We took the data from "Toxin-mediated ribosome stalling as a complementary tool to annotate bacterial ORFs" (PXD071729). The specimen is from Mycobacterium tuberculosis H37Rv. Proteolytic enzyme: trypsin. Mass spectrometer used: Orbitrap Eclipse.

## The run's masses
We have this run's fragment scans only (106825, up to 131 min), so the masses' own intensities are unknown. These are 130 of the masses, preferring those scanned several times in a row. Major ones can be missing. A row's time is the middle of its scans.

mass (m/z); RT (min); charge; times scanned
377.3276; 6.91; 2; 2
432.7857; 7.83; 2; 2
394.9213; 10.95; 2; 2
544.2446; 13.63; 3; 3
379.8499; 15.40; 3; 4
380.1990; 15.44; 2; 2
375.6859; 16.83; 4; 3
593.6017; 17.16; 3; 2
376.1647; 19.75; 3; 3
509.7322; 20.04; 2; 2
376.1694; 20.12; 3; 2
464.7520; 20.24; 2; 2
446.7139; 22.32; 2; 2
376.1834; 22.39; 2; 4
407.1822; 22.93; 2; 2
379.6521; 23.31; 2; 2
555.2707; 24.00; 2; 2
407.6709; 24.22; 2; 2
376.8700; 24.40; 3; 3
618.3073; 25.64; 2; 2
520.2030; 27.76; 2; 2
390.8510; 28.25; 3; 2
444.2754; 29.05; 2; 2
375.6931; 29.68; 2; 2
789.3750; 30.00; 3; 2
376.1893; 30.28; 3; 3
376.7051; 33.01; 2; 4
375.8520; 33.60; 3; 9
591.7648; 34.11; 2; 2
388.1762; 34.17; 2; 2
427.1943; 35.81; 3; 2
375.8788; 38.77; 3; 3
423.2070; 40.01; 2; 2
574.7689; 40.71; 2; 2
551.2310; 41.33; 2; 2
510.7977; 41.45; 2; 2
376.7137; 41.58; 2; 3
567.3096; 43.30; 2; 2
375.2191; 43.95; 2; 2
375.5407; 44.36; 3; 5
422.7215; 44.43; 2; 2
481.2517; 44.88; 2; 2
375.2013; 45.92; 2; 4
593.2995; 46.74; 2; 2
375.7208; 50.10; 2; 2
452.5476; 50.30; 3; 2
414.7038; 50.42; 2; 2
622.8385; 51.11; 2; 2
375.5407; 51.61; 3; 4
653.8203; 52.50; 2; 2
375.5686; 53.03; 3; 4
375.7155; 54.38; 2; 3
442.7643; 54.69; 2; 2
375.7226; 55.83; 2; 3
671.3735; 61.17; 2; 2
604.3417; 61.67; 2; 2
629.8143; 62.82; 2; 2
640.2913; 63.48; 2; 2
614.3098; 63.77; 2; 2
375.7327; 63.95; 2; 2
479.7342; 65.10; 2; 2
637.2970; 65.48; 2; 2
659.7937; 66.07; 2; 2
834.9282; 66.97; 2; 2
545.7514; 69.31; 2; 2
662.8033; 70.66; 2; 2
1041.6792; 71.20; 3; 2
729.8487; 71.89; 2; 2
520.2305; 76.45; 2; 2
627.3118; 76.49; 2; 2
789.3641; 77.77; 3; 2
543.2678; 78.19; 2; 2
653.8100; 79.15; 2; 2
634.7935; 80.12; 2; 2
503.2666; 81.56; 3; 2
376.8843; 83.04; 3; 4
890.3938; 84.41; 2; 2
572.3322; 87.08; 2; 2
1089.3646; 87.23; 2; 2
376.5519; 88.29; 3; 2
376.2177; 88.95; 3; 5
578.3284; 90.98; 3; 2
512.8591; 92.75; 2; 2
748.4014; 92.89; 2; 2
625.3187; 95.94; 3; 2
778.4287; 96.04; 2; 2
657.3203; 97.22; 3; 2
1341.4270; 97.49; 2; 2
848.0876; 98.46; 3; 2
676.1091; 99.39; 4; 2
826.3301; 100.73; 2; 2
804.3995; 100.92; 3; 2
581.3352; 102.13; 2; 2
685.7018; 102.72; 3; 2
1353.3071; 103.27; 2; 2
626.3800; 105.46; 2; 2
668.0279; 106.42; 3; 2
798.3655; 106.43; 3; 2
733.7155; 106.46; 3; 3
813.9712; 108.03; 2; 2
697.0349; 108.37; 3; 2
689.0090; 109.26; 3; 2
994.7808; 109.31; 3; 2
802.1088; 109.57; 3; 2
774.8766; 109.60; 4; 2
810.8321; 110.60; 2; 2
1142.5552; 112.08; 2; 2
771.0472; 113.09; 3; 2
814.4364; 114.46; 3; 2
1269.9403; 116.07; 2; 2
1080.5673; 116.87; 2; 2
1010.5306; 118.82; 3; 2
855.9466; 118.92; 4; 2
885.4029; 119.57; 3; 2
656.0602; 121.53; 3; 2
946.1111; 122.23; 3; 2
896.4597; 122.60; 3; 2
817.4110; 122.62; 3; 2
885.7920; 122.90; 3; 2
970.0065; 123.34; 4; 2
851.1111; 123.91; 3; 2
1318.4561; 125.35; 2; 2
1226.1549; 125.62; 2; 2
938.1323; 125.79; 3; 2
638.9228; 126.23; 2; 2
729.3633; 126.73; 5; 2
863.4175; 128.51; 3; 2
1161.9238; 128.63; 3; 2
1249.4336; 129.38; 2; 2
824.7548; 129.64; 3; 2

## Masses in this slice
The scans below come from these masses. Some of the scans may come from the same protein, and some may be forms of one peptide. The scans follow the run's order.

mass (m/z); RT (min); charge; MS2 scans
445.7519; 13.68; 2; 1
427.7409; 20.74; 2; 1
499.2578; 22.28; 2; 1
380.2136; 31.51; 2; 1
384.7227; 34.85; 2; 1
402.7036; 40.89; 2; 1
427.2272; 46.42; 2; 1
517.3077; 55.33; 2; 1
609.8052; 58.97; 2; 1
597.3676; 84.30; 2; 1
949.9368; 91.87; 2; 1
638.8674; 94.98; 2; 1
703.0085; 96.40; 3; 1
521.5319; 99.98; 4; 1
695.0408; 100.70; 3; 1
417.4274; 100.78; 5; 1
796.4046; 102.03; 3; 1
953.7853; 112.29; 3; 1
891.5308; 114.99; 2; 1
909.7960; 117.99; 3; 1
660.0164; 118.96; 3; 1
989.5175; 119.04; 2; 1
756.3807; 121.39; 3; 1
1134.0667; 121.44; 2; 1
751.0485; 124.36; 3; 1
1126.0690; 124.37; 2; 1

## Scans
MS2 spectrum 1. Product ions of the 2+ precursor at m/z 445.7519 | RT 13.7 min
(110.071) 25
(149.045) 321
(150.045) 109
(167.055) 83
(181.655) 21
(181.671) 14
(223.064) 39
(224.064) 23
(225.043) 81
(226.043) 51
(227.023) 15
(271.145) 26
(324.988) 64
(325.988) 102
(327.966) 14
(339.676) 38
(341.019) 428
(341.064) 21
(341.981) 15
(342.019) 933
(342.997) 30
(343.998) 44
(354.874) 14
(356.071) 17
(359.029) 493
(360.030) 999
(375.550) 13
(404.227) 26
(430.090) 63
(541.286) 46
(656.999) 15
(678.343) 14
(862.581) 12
Top hit: IVHHGTAR
Confidence: 90%
Source protein: Neutral ceramidase (Rv0669c, O06769)
Peak assignments:
404.23: y4
541.29: y5
271.15: y5 2+
678.34: y6
339.68: y6 2+
110.07: immonium H

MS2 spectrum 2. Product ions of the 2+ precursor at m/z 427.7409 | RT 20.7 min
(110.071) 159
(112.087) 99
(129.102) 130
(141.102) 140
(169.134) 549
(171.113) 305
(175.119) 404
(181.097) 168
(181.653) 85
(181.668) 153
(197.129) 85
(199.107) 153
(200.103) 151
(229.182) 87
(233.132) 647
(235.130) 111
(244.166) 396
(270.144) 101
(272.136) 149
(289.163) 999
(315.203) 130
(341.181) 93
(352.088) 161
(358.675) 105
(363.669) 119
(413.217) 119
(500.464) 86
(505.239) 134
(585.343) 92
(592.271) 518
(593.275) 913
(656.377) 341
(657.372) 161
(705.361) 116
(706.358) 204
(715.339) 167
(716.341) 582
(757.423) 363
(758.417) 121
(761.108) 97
Top hit: PTAAAQAPK
Confidence: 99%
Source protein: Neutral ceramidase (Rv0669c, O06769)
Peak assignments:
244.17: y2
315.20: y3
585.34: y6
656.38: y7
757.42: y8
199.11: b2
270.14: b3
341.18: b4
129.10: y1-H2O
181.10: b2-H2O
171.11: a2

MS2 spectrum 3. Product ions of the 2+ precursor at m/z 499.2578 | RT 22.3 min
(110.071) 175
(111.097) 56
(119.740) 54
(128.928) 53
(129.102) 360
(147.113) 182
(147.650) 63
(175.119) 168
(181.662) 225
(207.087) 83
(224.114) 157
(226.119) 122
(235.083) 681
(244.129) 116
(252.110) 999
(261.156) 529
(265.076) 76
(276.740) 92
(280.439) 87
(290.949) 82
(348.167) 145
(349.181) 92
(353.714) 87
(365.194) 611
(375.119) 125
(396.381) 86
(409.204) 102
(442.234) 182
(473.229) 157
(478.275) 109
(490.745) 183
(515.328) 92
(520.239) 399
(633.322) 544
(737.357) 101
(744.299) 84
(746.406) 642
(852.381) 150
Top hit: NHLISGDNK
Confidence: 99%
Source protein: Neutral ceramidase (Rv0669c, O06769)
Peak assignments:
147.11: y1
261.16: y2
520.24: y5
633.32: y6
746.41: y7
442.23: y8 2+
252.11: b2
365.19: b3
478.28: b4
737.36: b7
129.10: y1-H2O
244.13: y2-NH3
235.08: b2-NH3
348.17: b3-NH3
224.11: a2
490.75: precursor-NH3 2+
110.07: immonium H

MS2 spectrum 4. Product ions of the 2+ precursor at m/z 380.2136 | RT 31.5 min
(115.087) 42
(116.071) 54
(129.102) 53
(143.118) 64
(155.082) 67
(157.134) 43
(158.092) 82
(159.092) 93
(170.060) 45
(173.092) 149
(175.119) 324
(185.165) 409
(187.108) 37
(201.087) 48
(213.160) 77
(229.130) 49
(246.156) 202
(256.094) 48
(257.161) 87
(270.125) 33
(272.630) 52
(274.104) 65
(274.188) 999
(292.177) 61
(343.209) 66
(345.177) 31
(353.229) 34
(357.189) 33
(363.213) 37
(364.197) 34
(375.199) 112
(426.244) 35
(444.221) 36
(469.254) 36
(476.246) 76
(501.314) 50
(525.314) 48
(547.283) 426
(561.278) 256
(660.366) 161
Top hit: GIVM[Oxidation]PAR
Confidence: 95%
Source protein: Neutral ceramidase (Rv0669c, O06769)
Peak assignments:
175.12: y1
246.16: y2
343.21: y3
158.09: y1-NH3
229.13: y2-NH3
426.24: y4-CH4SO
525.31: y5-CH4SO
143.12: a2

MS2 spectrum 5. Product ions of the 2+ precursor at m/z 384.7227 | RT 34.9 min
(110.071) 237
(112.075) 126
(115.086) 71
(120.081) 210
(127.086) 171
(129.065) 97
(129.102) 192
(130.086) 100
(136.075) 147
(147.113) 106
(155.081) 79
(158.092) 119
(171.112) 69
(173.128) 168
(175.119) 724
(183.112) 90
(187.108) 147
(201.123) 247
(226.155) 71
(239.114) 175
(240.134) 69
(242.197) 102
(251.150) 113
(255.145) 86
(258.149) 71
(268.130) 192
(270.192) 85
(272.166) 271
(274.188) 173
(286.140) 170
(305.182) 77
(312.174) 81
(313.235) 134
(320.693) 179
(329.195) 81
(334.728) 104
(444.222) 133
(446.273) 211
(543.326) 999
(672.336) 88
Top hit: AGPPSIAR
Confidence: 95%
Source protein: Bifunctional lipase/adenylate cyclase LipJ (lipJ, O07732)
Peak assignments:
175.12: y1
446.27: y4
543.33: y5
272.17: y5 2+
320.69: y6 2+
129.07: b2
158.09: y1-NH3

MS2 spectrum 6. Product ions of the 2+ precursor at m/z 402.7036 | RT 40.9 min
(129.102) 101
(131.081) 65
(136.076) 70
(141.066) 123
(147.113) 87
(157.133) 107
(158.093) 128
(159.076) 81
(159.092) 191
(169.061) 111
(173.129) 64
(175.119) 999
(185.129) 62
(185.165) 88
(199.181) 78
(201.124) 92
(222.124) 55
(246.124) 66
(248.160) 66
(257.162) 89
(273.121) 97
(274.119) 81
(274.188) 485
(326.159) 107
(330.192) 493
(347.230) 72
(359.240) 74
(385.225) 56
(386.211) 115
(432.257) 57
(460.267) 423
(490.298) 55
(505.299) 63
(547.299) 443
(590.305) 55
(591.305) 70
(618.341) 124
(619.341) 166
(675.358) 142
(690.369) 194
Top hit: EGASWVR
Confidence: 99%
Source protein: Neutral ceramidase (Rv0669c, O06769)
Peak assignments:
175.12: y1
274.19: y2
460.27: y3
547.30: y4
618.34: y5
675.36: y6
158.09: y1-NH3
257.16: y2-NH3
169.06: b2-H2O
159.08: a2
246.12: internal-SW-CO
274.12: internal-SW
159.09: immonium W

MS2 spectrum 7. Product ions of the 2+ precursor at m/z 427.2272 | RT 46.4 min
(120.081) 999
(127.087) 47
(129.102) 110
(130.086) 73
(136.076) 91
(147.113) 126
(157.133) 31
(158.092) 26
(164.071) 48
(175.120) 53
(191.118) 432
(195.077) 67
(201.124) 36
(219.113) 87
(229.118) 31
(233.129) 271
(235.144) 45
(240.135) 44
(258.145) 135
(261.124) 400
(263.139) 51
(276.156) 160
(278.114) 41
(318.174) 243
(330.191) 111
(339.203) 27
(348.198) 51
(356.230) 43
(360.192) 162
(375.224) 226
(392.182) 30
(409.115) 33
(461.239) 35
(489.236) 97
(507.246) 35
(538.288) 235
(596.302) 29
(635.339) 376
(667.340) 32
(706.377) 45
Top hit: FAPYVEK
Confidence: 99%
Source protein: Possible segregation and condensation protein ScpB (scpB, I6XCB2)
Peak assignments:
147.11: y1
276.16: y2
375.22: y3
538.29: y4
635.34: y5
318.17: y5 2+
706.38: y6
219.11: b2
129.10: y1-H2O
130.09: y1-NH3
258.15: y2-H2O
191.12: a2
201.12: internal-VE-CO
229.12: internal-VE
233.13: internal-PY-CO
235.14: internal-YV-CO
261.12: internal-PY
263.14: internal-YV
360.19: internal-PYV
392.18: internal-YVE
489.24: internal-PYVE
120.08: immonium F
136.08: immonium Y

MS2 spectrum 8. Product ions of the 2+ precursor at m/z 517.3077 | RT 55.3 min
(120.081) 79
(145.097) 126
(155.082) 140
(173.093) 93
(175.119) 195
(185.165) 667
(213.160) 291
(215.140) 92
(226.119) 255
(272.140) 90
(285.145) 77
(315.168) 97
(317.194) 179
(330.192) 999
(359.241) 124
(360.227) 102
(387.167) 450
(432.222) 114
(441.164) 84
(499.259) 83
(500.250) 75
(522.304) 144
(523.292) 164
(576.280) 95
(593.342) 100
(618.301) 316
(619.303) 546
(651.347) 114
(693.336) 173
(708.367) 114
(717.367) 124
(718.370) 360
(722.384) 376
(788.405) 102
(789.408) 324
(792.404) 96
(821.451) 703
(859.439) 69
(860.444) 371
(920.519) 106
Top hit: IVVAQYNVK
Confidence: 99%
Source protein: Putative peroxiredoxin Rv2521 (bcp, P9WIE1)
Peak assignments:
360.23: y3
523.29: y4
651.35: y5
722.38: y6
821.45: y7
920.52: y8
213.16: b2
185.17: a2
Looks chimeric with: ATAAVWDAAR (2+), giving b2 173.09, y1 175.12, b4 315.17, y3 317.19, y4 432.22, y5 618.30, y6 717.37, y7 788.41, y8 859.44

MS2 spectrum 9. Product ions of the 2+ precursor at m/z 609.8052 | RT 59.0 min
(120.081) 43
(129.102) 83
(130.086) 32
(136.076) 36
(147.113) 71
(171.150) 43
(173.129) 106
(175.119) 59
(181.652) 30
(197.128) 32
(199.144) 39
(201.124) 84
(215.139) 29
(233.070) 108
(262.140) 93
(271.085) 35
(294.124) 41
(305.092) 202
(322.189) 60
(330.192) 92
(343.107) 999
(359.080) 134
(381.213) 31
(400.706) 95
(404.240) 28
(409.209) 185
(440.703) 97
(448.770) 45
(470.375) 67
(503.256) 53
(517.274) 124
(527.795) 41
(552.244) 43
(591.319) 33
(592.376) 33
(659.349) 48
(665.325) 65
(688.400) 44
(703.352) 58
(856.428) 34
Top hit: no confident match

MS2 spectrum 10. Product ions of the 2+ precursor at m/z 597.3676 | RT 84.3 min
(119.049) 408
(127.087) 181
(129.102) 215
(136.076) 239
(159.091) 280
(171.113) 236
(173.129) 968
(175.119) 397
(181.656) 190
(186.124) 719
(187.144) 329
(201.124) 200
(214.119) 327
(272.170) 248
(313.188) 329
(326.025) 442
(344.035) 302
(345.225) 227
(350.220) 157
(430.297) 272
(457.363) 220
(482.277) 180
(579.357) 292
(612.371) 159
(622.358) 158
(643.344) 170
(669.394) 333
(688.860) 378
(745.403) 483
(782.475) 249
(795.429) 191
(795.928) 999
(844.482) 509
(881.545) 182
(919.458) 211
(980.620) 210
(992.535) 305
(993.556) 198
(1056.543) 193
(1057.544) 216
Top hit: NVVVLGPGTIPK
Confidence: 90%
Source protein: Putative ligase Rv1013 (pks16, O05598)
Peak assignments:
612.37: y6
669.39: y7
782.48: y8
881.55: y9
980.62: y10
214.12: b2
313.19: b3
129.10: y1-H2O
186.12: a2

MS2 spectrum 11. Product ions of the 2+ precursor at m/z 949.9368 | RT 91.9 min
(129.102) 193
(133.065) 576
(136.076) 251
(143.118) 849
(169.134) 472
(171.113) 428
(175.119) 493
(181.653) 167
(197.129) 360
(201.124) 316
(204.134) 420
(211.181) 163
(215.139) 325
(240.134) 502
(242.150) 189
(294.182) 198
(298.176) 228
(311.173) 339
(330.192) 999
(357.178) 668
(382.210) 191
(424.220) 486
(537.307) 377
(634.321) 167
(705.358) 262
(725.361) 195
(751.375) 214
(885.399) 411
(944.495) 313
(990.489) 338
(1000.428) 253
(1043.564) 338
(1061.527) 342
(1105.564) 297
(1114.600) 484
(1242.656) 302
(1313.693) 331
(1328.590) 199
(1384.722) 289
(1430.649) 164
Top hit: GIADITGEAADC[Carbamidomethyl]GMLGYGK
Confidence: 99%
Source protein: Neutral ceramidase (Rv0669c, O06769)
Peak assignments:
204.13: y2
424.22: y4
537.31: y5
725.36: y7
885.40: y8
1000.43: y9
171.11: b2
242.15: b3
357.18: b4
129.10: y1-H2O
143.12: a2
136.08: immonium Y
Looks chimeric with: GFAPAAAAQAVQTAAQNGVR (2+), giving y1 175.12, y9 944.50, y10 1043.56, y11 1114.60, y12 1242.66, y13 1313.69

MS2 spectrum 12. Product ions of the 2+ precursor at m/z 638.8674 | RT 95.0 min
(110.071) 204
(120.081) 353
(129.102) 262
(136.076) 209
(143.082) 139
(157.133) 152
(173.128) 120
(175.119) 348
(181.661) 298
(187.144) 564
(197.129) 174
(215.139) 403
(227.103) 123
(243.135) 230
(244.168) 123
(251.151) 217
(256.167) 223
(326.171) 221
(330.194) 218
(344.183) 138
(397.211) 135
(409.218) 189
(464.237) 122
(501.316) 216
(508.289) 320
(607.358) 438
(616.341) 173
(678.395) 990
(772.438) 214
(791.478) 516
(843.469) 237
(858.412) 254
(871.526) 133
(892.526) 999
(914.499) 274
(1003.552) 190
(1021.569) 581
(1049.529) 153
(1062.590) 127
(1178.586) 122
Top hit: AALETLAVVAYR
Confidence: 99%
Source protein: Possible segregation and condensation protein ScpB (scpB, I6XCB2)
Peak assignments:
175.12: y1
409.22: y3
508.29: y4
607.36: y5
678.40: y6
791.48: y7
892.53: y8
1021.57: y9
143.08: b2
256.17: b3
1003.55: y9-H2O
243.14: internal-LE
326.17: internal-LET-H2O
344.18: internal-LET
136.08: immonium Y
Looks chimeric with: TLFAAGVDAAALR (2+), giving b2 215.14, y5 501.32, y6 616.34, y8 772.44, y9 843.47

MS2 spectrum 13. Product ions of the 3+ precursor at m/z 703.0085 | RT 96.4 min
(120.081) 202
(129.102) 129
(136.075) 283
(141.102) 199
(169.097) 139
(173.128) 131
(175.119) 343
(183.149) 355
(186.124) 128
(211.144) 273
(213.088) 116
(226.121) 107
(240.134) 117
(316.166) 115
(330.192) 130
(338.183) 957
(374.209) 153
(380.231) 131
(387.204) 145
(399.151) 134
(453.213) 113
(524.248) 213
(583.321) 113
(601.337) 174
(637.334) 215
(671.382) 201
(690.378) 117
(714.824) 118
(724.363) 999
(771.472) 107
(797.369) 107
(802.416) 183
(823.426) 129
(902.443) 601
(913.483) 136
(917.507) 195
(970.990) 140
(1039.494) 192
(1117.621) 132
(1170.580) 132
Top hit: APAFTLPDADGNNVSLADYR
Confidence: 99%
Source protein: Putative peroxiredoxin Rv2521 (bcp, P9WIE1)
Peak assignments:
175.12: y1
338.18: y2
453.21: y3
524.25: y4
637.33: y5
724.36: y6
823.43: y7
169.10: b2
240.13: b3
387.20: b4
601.34: b6
583.32: b6-H2O
141.10: a2
183.15: internal-LP-CO
211.14: internal-LP
213.09: internal-PD
316.17: internal-PAF
399.15: internal-PDAD
120.08: immonium F
136.08: immonium Y

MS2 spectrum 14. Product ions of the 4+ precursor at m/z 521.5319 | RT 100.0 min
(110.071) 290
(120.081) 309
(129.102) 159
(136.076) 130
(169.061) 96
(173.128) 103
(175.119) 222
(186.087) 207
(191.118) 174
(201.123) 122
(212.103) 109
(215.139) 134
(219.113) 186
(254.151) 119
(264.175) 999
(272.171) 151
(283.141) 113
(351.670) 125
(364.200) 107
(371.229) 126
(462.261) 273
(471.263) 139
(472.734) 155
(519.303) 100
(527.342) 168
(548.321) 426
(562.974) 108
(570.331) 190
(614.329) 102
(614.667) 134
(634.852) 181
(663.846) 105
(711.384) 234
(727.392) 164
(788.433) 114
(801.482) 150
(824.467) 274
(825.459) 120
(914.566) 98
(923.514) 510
Top hit: IEHQVAHEVVAEVDVRPR
Confidence: 90%
Source protein: Putative ligase Rv1013 (pks16, O05598)
Peak assignments:
175.12: y1
272.17: y2
527.34: y4
264.18: y4 2+
471.26: y8 2+
570.33: y10 2+
634.85: y11 2+
788.43: y14 2+
614.33: y16 3+
472.73: b8 2+
923.51: y8-H2O
462.26: y8-H2O 2+
215.14: a2
110.07: immonium H
614.67: y16 3+ 13C

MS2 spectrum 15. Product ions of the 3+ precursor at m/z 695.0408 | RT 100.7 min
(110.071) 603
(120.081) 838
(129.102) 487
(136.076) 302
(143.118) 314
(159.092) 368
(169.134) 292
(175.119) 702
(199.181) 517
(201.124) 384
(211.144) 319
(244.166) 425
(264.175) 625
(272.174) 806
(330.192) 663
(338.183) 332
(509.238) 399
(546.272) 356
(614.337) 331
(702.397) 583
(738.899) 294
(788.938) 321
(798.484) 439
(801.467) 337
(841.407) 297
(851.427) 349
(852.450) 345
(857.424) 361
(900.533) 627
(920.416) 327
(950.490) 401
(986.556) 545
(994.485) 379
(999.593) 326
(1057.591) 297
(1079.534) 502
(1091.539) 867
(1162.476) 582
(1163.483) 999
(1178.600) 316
The same neutral mass as scan 14, at another charge. Shared peaks include scan 14's y1, y2 and y4 2+.
Top hit: IEHQVAHEVVAEVDVRPR
Confidence: 90%
Source protein: Putative ligase Rv1013 (pks16, O05598)
Peak assignments:
175.12: y1
272.17: y2
264.18: y4 2+
738.90: y13 2+
110.07: immonium H
Looks chimeric with: LPVEVELASEFR (2+), giving b2 211.14, y7 851.43, y8 950.49, y9 1079.53, y10 1178.60

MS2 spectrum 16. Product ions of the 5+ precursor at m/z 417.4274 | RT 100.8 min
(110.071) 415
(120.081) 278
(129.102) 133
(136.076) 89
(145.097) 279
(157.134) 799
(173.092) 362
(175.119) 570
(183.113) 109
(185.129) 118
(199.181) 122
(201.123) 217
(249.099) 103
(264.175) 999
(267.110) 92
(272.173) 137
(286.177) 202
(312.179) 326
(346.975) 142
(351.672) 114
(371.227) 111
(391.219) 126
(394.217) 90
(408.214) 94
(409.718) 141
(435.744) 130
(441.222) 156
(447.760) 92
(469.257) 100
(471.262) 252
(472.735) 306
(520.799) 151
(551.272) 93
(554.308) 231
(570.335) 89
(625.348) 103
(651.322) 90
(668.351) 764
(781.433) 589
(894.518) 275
The same neutral mass as scan 15, at another charge and at about the same time. Recurring here: scan 15's y1, y2 and y4 2+.
Top hit: IEHQVAHEVVAEVDVRPR
Confidence: 99%
Source protein: Putative ligase Rv1013 (pks16, O05598)
Peak assignments:
175.12: y1
272.17: y2
264.18: y4 2+
371.23: y6 2+
435.74: y7 2+
471.26: y8 2+
520.80: y9 2+
570.34: y10 2+
469.26: y12 3+
408.21: b7 2+
472.74: b8 2+
625.35: y5-NH3
110.07: immonium H

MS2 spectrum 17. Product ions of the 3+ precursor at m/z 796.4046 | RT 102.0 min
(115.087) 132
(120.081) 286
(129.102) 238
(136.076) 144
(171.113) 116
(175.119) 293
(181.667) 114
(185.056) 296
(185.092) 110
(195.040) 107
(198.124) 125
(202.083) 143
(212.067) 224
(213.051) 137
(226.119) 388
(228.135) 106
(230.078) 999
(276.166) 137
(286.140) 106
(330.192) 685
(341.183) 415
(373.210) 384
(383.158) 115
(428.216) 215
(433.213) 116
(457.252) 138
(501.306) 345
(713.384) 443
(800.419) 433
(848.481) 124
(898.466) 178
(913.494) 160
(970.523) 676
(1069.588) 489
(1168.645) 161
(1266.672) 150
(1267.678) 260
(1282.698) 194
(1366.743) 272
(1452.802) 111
Top hit: DNLGDFTTAGLNVVGISPDKPEK
Confidence: 90%
Source protein: Putative peroxiredoxin Rv2521 (bcp, P9WIE1)
Peak assignments:
373.21: y3
501.31: y4
713.38: y6
800.42: y7
913.49: y8
457.25: y8 2+
970.52: y9
1069.59: y10
1168.65: y11
1282.70: y12
1452.80: y14
230.08: b2
129.10: y1-H2O
212.07: b2-H2O
213.05: b2-NH3
383.16: b4-NH3
202.08: a2
171.11: internal-LG
185.09: internal-SP
228.14: internal-NL
286.14: internal-LGD
341.18: internal-PDK
428.22: internal-SPDK
120.08: immonium F

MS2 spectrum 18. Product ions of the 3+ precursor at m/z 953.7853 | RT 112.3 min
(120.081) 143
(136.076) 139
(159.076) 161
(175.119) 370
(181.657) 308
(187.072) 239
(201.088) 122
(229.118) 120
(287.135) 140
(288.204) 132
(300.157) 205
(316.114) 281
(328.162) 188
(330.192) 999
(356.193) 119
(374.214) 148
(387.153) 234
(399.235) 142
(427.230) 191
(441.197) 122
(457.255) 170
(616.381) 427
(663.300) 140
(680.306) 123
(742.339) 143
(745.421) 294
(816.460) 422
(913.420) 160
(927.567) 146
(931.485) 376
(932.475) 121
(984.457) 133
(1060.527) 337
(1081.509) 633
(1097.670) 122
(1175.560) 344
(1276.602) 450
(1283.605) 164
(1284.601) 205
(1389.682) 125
Top hit: ASQYTFMVENIGELTDEDAEGSALLR
Confidence: 99%
Source protein: ESX-1 secretion-associated protein EspH (espH, O69732)
Peak assignments:
175.12: y1
288.20: y2
616.38: y6
745.42: y7
816.46: y8
931.49: y9
1060.53: y10
1175.56: y11
1276.60: y12
1389.68: y13
1081.51: y20 2+
159.08: b2
287.14: b3
1284.60: b11
680.31: b6-H2O
187.07: internal-GE
201.09: internal-AE
229.12: internal-VE
300.16: internal-IGE
316.11: internal-EDA
120.08: immonium F
136.08: immonium Y

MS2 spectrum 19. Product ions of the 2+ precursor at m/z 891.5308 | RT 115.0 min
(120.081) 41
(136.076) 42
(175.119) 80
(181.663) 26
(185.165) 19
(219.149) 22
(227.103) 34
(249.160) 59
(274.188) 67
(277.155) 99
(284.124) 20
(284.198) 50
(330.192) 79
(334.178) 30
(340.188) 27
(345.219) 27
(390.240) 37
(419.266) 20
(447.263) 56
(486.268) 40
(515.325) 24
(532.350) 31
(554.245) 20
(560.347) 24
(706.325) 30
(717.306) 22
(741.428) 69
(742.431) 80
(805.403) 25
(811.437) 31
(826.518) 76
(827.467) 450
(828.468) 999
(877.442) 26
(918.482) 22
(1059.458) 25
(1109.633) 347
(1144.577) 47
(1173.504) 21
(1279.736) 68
Top hit: LYLIGIPGEPTIVAGLR
Confidence: 99%
Source protein: Neutral ceramidase (Rv0669c, O06769)
Peak assignments:
175.12: y1
345.22: y3
515.33: y5
826.52: y8
1109.63: y11
1279.74: y13
277.16: b2
390.24: b3
560.35: b5
249.16: a2
532.35: a5
284.12: internal-PGE
284.20: internal-LIG
447.26: internal-YLIG
136.08: immonium Y

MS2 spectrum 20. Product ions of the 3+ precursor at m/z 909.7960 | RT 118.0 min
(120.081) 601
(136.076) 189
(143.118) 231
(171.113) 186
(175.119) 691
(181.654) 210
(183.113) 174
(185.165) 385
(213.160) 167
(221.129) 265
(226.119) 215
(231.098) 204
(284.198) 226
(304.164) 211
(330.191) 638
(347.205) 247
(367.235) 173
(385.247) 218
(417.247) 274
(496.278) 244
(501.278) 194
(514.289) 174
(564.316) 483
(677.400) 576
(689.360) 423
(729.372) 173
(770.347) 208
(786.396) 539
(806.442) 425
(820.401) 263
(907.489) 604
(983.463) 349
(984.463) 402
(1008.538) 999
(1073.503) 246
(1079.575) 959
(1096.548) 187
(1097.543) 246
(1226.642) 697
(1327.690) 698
Top hit: GLITEVGTDADTGAVTFATTELFLER
Confidence: 99%
Source protein: Possible segregation and condensation protein ScpB (scpB, I6XCB2)
Peak assignments:
175.12: y1
304.16: y2
417.25: y3
564.32: y4
677.40: y5
806.44: y6
907.49: y7
1008.54: y8
1079.58: y9
1226.64: y10
1327.69: y11
171.11: b2
284.20: b3
385.25: b4
514.29: b5
367.24: b4-H2O
496.28: b5-H2O
143.12: a2
231.10: internal-TE
120.08: immonium F
Looks chimeric with: VIAETGAGQHGVATATAC[Carbamidomethyl]ALLGLDC[Carbamidomethyl]VIYMGGIDTAR (4+), giving b2 213.16, y3 347.21, y7 689.36, y8 820.40, y9 983.46, y10 1096.55

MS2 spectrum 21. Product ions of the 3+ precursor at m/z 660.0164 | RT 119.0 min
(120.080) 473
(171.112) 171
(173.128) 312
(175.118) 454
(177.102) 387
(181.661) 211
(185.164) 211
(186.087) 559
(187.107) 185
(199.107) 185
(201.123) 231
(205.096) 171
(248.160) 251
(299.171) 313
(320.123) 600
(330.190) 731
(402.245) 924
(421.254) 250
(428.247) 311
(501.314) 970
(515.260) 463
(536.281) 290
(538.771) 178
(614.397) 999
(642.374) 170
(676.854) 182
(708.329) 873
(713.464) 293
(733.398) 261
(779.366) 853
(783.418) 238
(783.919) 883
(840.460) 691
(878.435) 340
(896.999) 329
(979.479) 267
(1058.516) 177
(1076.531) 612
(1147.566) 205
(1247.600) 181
Top hit: GFDVLSIVAPTVAGDDVFR
Confidence: 99%
Source protein: Bifunctional lipase/adenylate cyclase LipJ (lipJ, O07732)
Peak assignments:
175.12: y1
421.25: y3
536.28: y4
708.33: y6
779.37: y7
878.44: y8
979.48: y9
1076.53: y10
538.77: y10 2+
1147.57: y11
205.10: b2
320.12: b3
1058.52: y10-H2O
177.10: a2
120.08: immonium F

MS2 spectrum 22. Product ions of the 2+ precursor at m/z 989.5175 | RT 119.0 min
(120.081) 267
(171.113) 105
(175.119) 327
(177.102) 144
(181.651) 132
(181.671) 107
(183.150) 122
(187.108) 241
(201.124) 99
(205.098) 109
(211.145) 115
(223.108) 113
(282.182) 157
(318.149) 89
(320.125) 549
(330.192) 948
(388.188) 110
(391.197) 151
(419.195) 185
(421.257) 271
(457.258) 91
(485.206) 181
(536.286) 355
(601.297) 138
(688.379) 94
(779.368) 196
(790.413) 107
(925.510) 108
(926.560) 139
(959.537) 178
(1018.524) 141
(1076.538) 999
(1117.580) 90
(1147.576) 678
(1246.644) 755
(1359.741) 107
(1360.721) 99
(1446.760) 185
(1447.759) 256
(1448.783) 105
Same neutral mass as scan 21, in a different charge state and at about the same time. Recurring here: that scan's b2, b3, y1, y3, y4, y7, y10 and y11.
Top hit: GFDVLSIVAPTVAGDDVFR
Confidence: 99%
Source protein: Bifunctional lipase/adenylate cyclase LipJ (lipJ, O07732)
Peak assignments:
175.12: y1
421.26: y3
536.29: y4
779.37: y7
1076.54: y10
1147.58: y11
1246.64: y12
1446.76: y14
205.10: b2
320.13: b3
419.20: b4
601.30: b6-H2O
177.10: a2
391.20: a4
171.11: internal-VA
201.12: internal-LS
120.08: immonium F
1447.76: y14 13C

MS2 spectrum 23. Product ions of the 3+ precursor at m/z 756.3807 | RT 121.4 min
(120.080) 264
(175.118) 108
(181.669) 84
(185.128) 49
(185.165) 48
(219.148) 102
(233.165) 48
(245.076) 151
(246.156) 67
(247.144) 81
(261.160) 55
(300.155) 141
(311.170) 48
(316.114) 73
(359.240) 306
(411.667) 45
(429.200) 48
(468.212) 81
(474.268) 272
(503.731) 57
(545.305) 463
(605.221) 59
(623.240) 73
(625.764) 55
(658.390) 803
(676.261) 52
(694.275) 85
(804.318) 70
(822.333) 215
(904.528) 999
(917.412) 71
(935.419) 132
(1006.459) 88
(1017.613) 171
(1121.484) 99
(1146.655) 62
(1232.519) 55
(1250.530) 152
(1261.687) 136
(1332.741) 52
Top hit: ATSM[Oxidation]SEAQLADEIFVIADLAR
Confidence: 99%
Source protein: ESX-1 secretion-associated protein EspH (espH, O69732)
Peak assignments:
175.12: y1
246.16: y2
359.24: y3
474.27: y4
545.31: y5
658.39: y6
904.53: y8
1017.61: y9
1146.66: y10
1261.69: y11
623.24: b6
694.28: b7
822.33: b8
935.42: b9
1006.46: b10
1121.48: b11
1250.53: b12
605.22: b6-H2O
676.26: b7-H2O
804.32: b8-H2O
917.41: b9-H2O
1232.52: b12-H2O
185.13: internal-LA
219.15: internal-FV-CO
233.17: internal-IF-CO
245.08: internal-DE
247.14: internal-FV
261.16: internal-IF
300.16: internal-LAD
316.11: internal-ADE
429.20: internal-LADE
120.08: immonium F

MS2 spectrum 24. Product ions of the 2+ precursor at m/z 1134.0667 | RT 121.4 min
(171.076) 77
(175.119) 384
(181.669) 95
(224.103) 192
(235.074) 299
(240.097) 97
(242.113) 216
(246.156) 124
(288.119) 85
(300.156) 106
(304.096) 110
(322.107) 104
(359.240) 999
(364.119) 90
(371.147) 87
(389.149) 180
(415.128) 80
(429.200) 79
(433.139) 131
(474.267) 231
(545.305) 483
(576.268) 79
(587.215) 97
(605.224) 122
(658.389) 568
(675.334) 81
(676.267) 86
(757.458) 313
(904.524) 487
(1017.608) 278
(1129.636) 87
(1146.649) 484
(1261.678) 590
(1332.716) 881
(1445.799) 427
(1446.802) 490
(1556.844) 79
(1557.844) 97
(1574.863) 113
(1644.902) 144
Same neutral mass as scan 23, in a different charge state and at about the same time. Recurring here: that scan's y3, y4, y5, y6, y8, y9, y10 and y11.
Top hit: ATSM[Oxidation]SEAQLADEIFVIADLAR
Confidence: 99%
Source protein: ESX-1 secretion-associated protein EspH (espH, O69732)
Peak assignments:
175.12: y1
246.16: y2
359.24: y3
474.27: y4
545.31: y5
658.39: y6
757.46: y7
904.52: y8
1017.61: y9
1146.65: y10
1261.68: y11
1332.72: y12
1445.80: y13
1644.90: y15
1556.84: y14-NH3
242.11: b3-H2O
389.15: b4-H2O
605.22: b6-H2O
676.27: b7-H2O
235.07: internal-SM[Oxidation]
288.12: internal-SEA
300.16: internal-LAD
304.10: internal-SM[Oxidation]S-H2O
322.11: internal-SM[Oxidation]S
364.12: internal-M[Oxidation]SE
429.20: internal-LADE
1446.80: y13 13C
1557.84: y14-NH3 13C

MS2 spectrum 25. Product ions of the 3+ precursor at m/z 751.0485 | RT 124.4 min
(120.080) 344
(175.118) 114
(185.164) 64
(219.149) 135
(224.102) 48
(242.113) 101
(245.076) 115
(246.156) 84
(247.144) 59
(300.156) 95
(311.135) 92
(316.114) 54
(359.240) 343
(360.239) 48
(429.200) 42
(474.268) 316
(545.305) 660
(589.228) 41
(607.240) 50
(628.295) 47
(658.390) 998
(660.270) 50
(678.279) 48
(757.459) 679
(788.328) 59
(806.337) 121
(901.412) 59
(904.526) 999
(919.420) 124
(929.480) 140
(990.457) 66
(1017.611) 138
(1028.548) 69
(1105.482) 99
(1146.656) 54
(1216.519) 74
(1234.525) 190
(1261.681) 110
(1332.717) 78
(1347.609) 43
Compared with scan 24, this peptide measures about 16.00 Da lighter. The peaks in common include that scan's y5, y6, y7, y8, y9, y10, y11 and y12.
Top hit: ATSMSEAQLADEIFVIADLAR
Confidence: 99%
Source protein: ESX-1 secretion-associated protein EspH (espH, O69732)
Peak assignments:
175.12: y1
246.16: y2
359.24: y3
474.27: y4
545.31: y5
658.39: y6
757.46: y7
904.53: y8
1017.61: y9
1146.66: y10
1261.68: y11
1332.72: y12
607.24: b6
678.28: b7
806.34: b8
919.42: b9
990.46: b10
1105.48: b11
1234.53: b12
1347.61: b13
242.11: b3-H2O
589.23: b6-H2O
660.27: b7-H2O
788.33: b8-H2O
901.41: b9-H2O
1216.52: b12-H2O
219.15: internal-FV-CO
245.08: internal-DE
247.14: internal-FV
300.16: internal-LAD
316.11: internal-ADE
429.20: internal-LADE
120.08: immonium F

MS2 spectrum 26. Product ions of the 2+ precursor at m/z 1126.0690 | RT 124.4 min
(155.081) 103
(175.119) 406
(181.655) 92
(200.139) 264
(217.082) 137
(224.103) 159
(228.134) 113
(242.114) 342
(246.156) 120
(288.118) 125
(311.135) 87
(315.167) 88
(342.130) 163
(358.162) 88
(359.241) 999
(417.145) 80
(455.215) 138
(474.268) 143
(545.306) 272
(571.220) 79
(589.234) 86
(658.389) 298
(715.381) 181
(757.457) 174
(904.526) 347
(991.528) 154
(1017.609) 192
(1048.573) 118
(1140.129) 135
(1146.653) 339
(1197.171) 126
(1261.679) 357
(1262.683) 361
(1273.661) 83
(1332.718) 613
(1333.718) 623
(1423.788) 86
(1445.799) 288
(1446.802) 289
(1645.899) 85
The same neutral mass as scan 25, in a different charge state and at about the same time. The peaks in common include scan 25's y5, y6, y7, y8, y9, y10, y11 and y12.
Top hit: ATSMSEAQLADEIFVIADLAR
Confidence: 99%
Source protein: ESX-1 secretion-associated protein EspH (espH, O69732)
Peak assignments:
175.12: y1
246.16: y2
359.24: y3
474.27: y4
545.31: y5
658.39: y6
757.46: y7
904.53: y8
1017.61: y9
1146.65: y10
1261.68: y11
1332.72: y12
1445.80: y13
155.08: b2-H2O
242.11: b3-H2O
589.23: b6-H2O
217.08: internal-SE
288.12: internal-SEA
358.16: internal-DEI
1262.68: y11 13C
1333.72: y12 13C
1446.80: y13 13C

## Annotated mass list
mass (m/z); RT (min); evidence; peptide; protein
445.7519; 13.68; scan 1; IVHHGTAR; Rv0669c
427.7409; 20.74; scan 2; PTAAAQAPK; Rv0669c
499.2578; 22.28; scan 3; NHLISGDNK; Rv0669c
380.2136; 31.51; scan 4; GIVM[Oxidation]PAR; Rv0669c
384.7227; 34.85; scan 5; AGPPSIAR; lipJ
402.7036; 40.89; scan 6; EGASWVR; Rv0669c
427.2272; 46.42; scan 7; FAPYVEK; scpB
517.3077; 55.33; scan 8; IVVAQYNVK; bcp
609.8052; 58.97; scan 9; not assigned; -
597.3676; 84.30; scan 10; NVVVLGPGTIPK; pks16
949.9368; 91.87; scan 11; GIADITGEAADC[Carbamidomethyl]GMLGYGK; Rv0669c
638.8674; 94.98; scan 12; AALETLAVVAYR; scpB
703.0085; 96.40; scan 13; APAFTLPDADGNNVSLADYR; bcp
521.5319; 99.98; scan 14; IEHQVAHEVVAEVDVRPR; pks16
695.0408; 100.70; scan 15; IEHQVAHEVVAEVDVRPR; pks16
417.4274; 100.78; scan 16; IEHQVAHEVVAEVDVRPR; pks16
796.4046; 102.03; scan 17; DNLGDFTTAGLNVVGISPDKPEK; bcp
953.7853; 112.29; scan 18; ASQYTFMVENIGELTDEDAEGSALLR; espH
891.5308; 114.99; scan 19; LYLIGIPGEPTIVAGLR; Rv0669c
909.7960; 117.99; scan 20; GLITEVGTDADTGAVTFATTELFLER; scpB
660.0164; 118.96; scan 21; GFDVLSIVAPTVAGDDVFR; lipJ
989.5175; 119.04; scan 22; GFDVLSIVAPTVAGDDVFR; lipJ
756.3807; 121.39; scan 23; ATSM[Oxidation]SEAQLADEIFVIADLAR; espH
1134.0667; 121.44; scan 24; ATSM[Oxidation]SEAQLADEIFVIADLAR; espH
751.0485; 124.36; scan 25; ATSMSEAQLADEIFVIADLAR; espH
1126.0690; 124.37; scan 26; ATSMSEAQLADEIFVIADLAR; espH

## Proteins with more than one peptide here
- Scans 1, 2, 3, 4, 6, 11 and 19: 7 peptides of Neutral ceramidase (Rv0669c, O06769). These scans cover residues 7-25, 212-220, 371-386, 409-425, 565-571 and 611-618 of its 637 residues.
- Scans 5, 21 and 22: 2 peptides of Bifunctional lipase/adenylate cyclase LipJ (lipJ, O07732). These scans cover residues 171-189 and 199-206 of its 462 residues.
- Scans 7, 12 and 20: 3 peptides of Possible segregation and condensation protein ScpB (scpB, I6XCB2). These scans cover residues 94-100, 113-124 and 151-176 of its 231 residues.
- Scans 8, 13 and 17: 3 peptides of Putative peroxiredoxin Rv2521 (bcp, P9WIE1). These scans cover residues 13-32, 58-80 and 135-143 of its 157 residues.
- Scans 10, 14, 15 and 16: 2 peptides of Putative ligase Rv1013 (pks16, O05598). These scans cover residues 499-528 of its 544 residues.
- Scans 18, 23, 24, 25 and 26: 2 peptides of ESX-1 secretion-associated protein EspH (espH, O69732). These scans cover residues 94-114 and 119-144 of its 183 residues.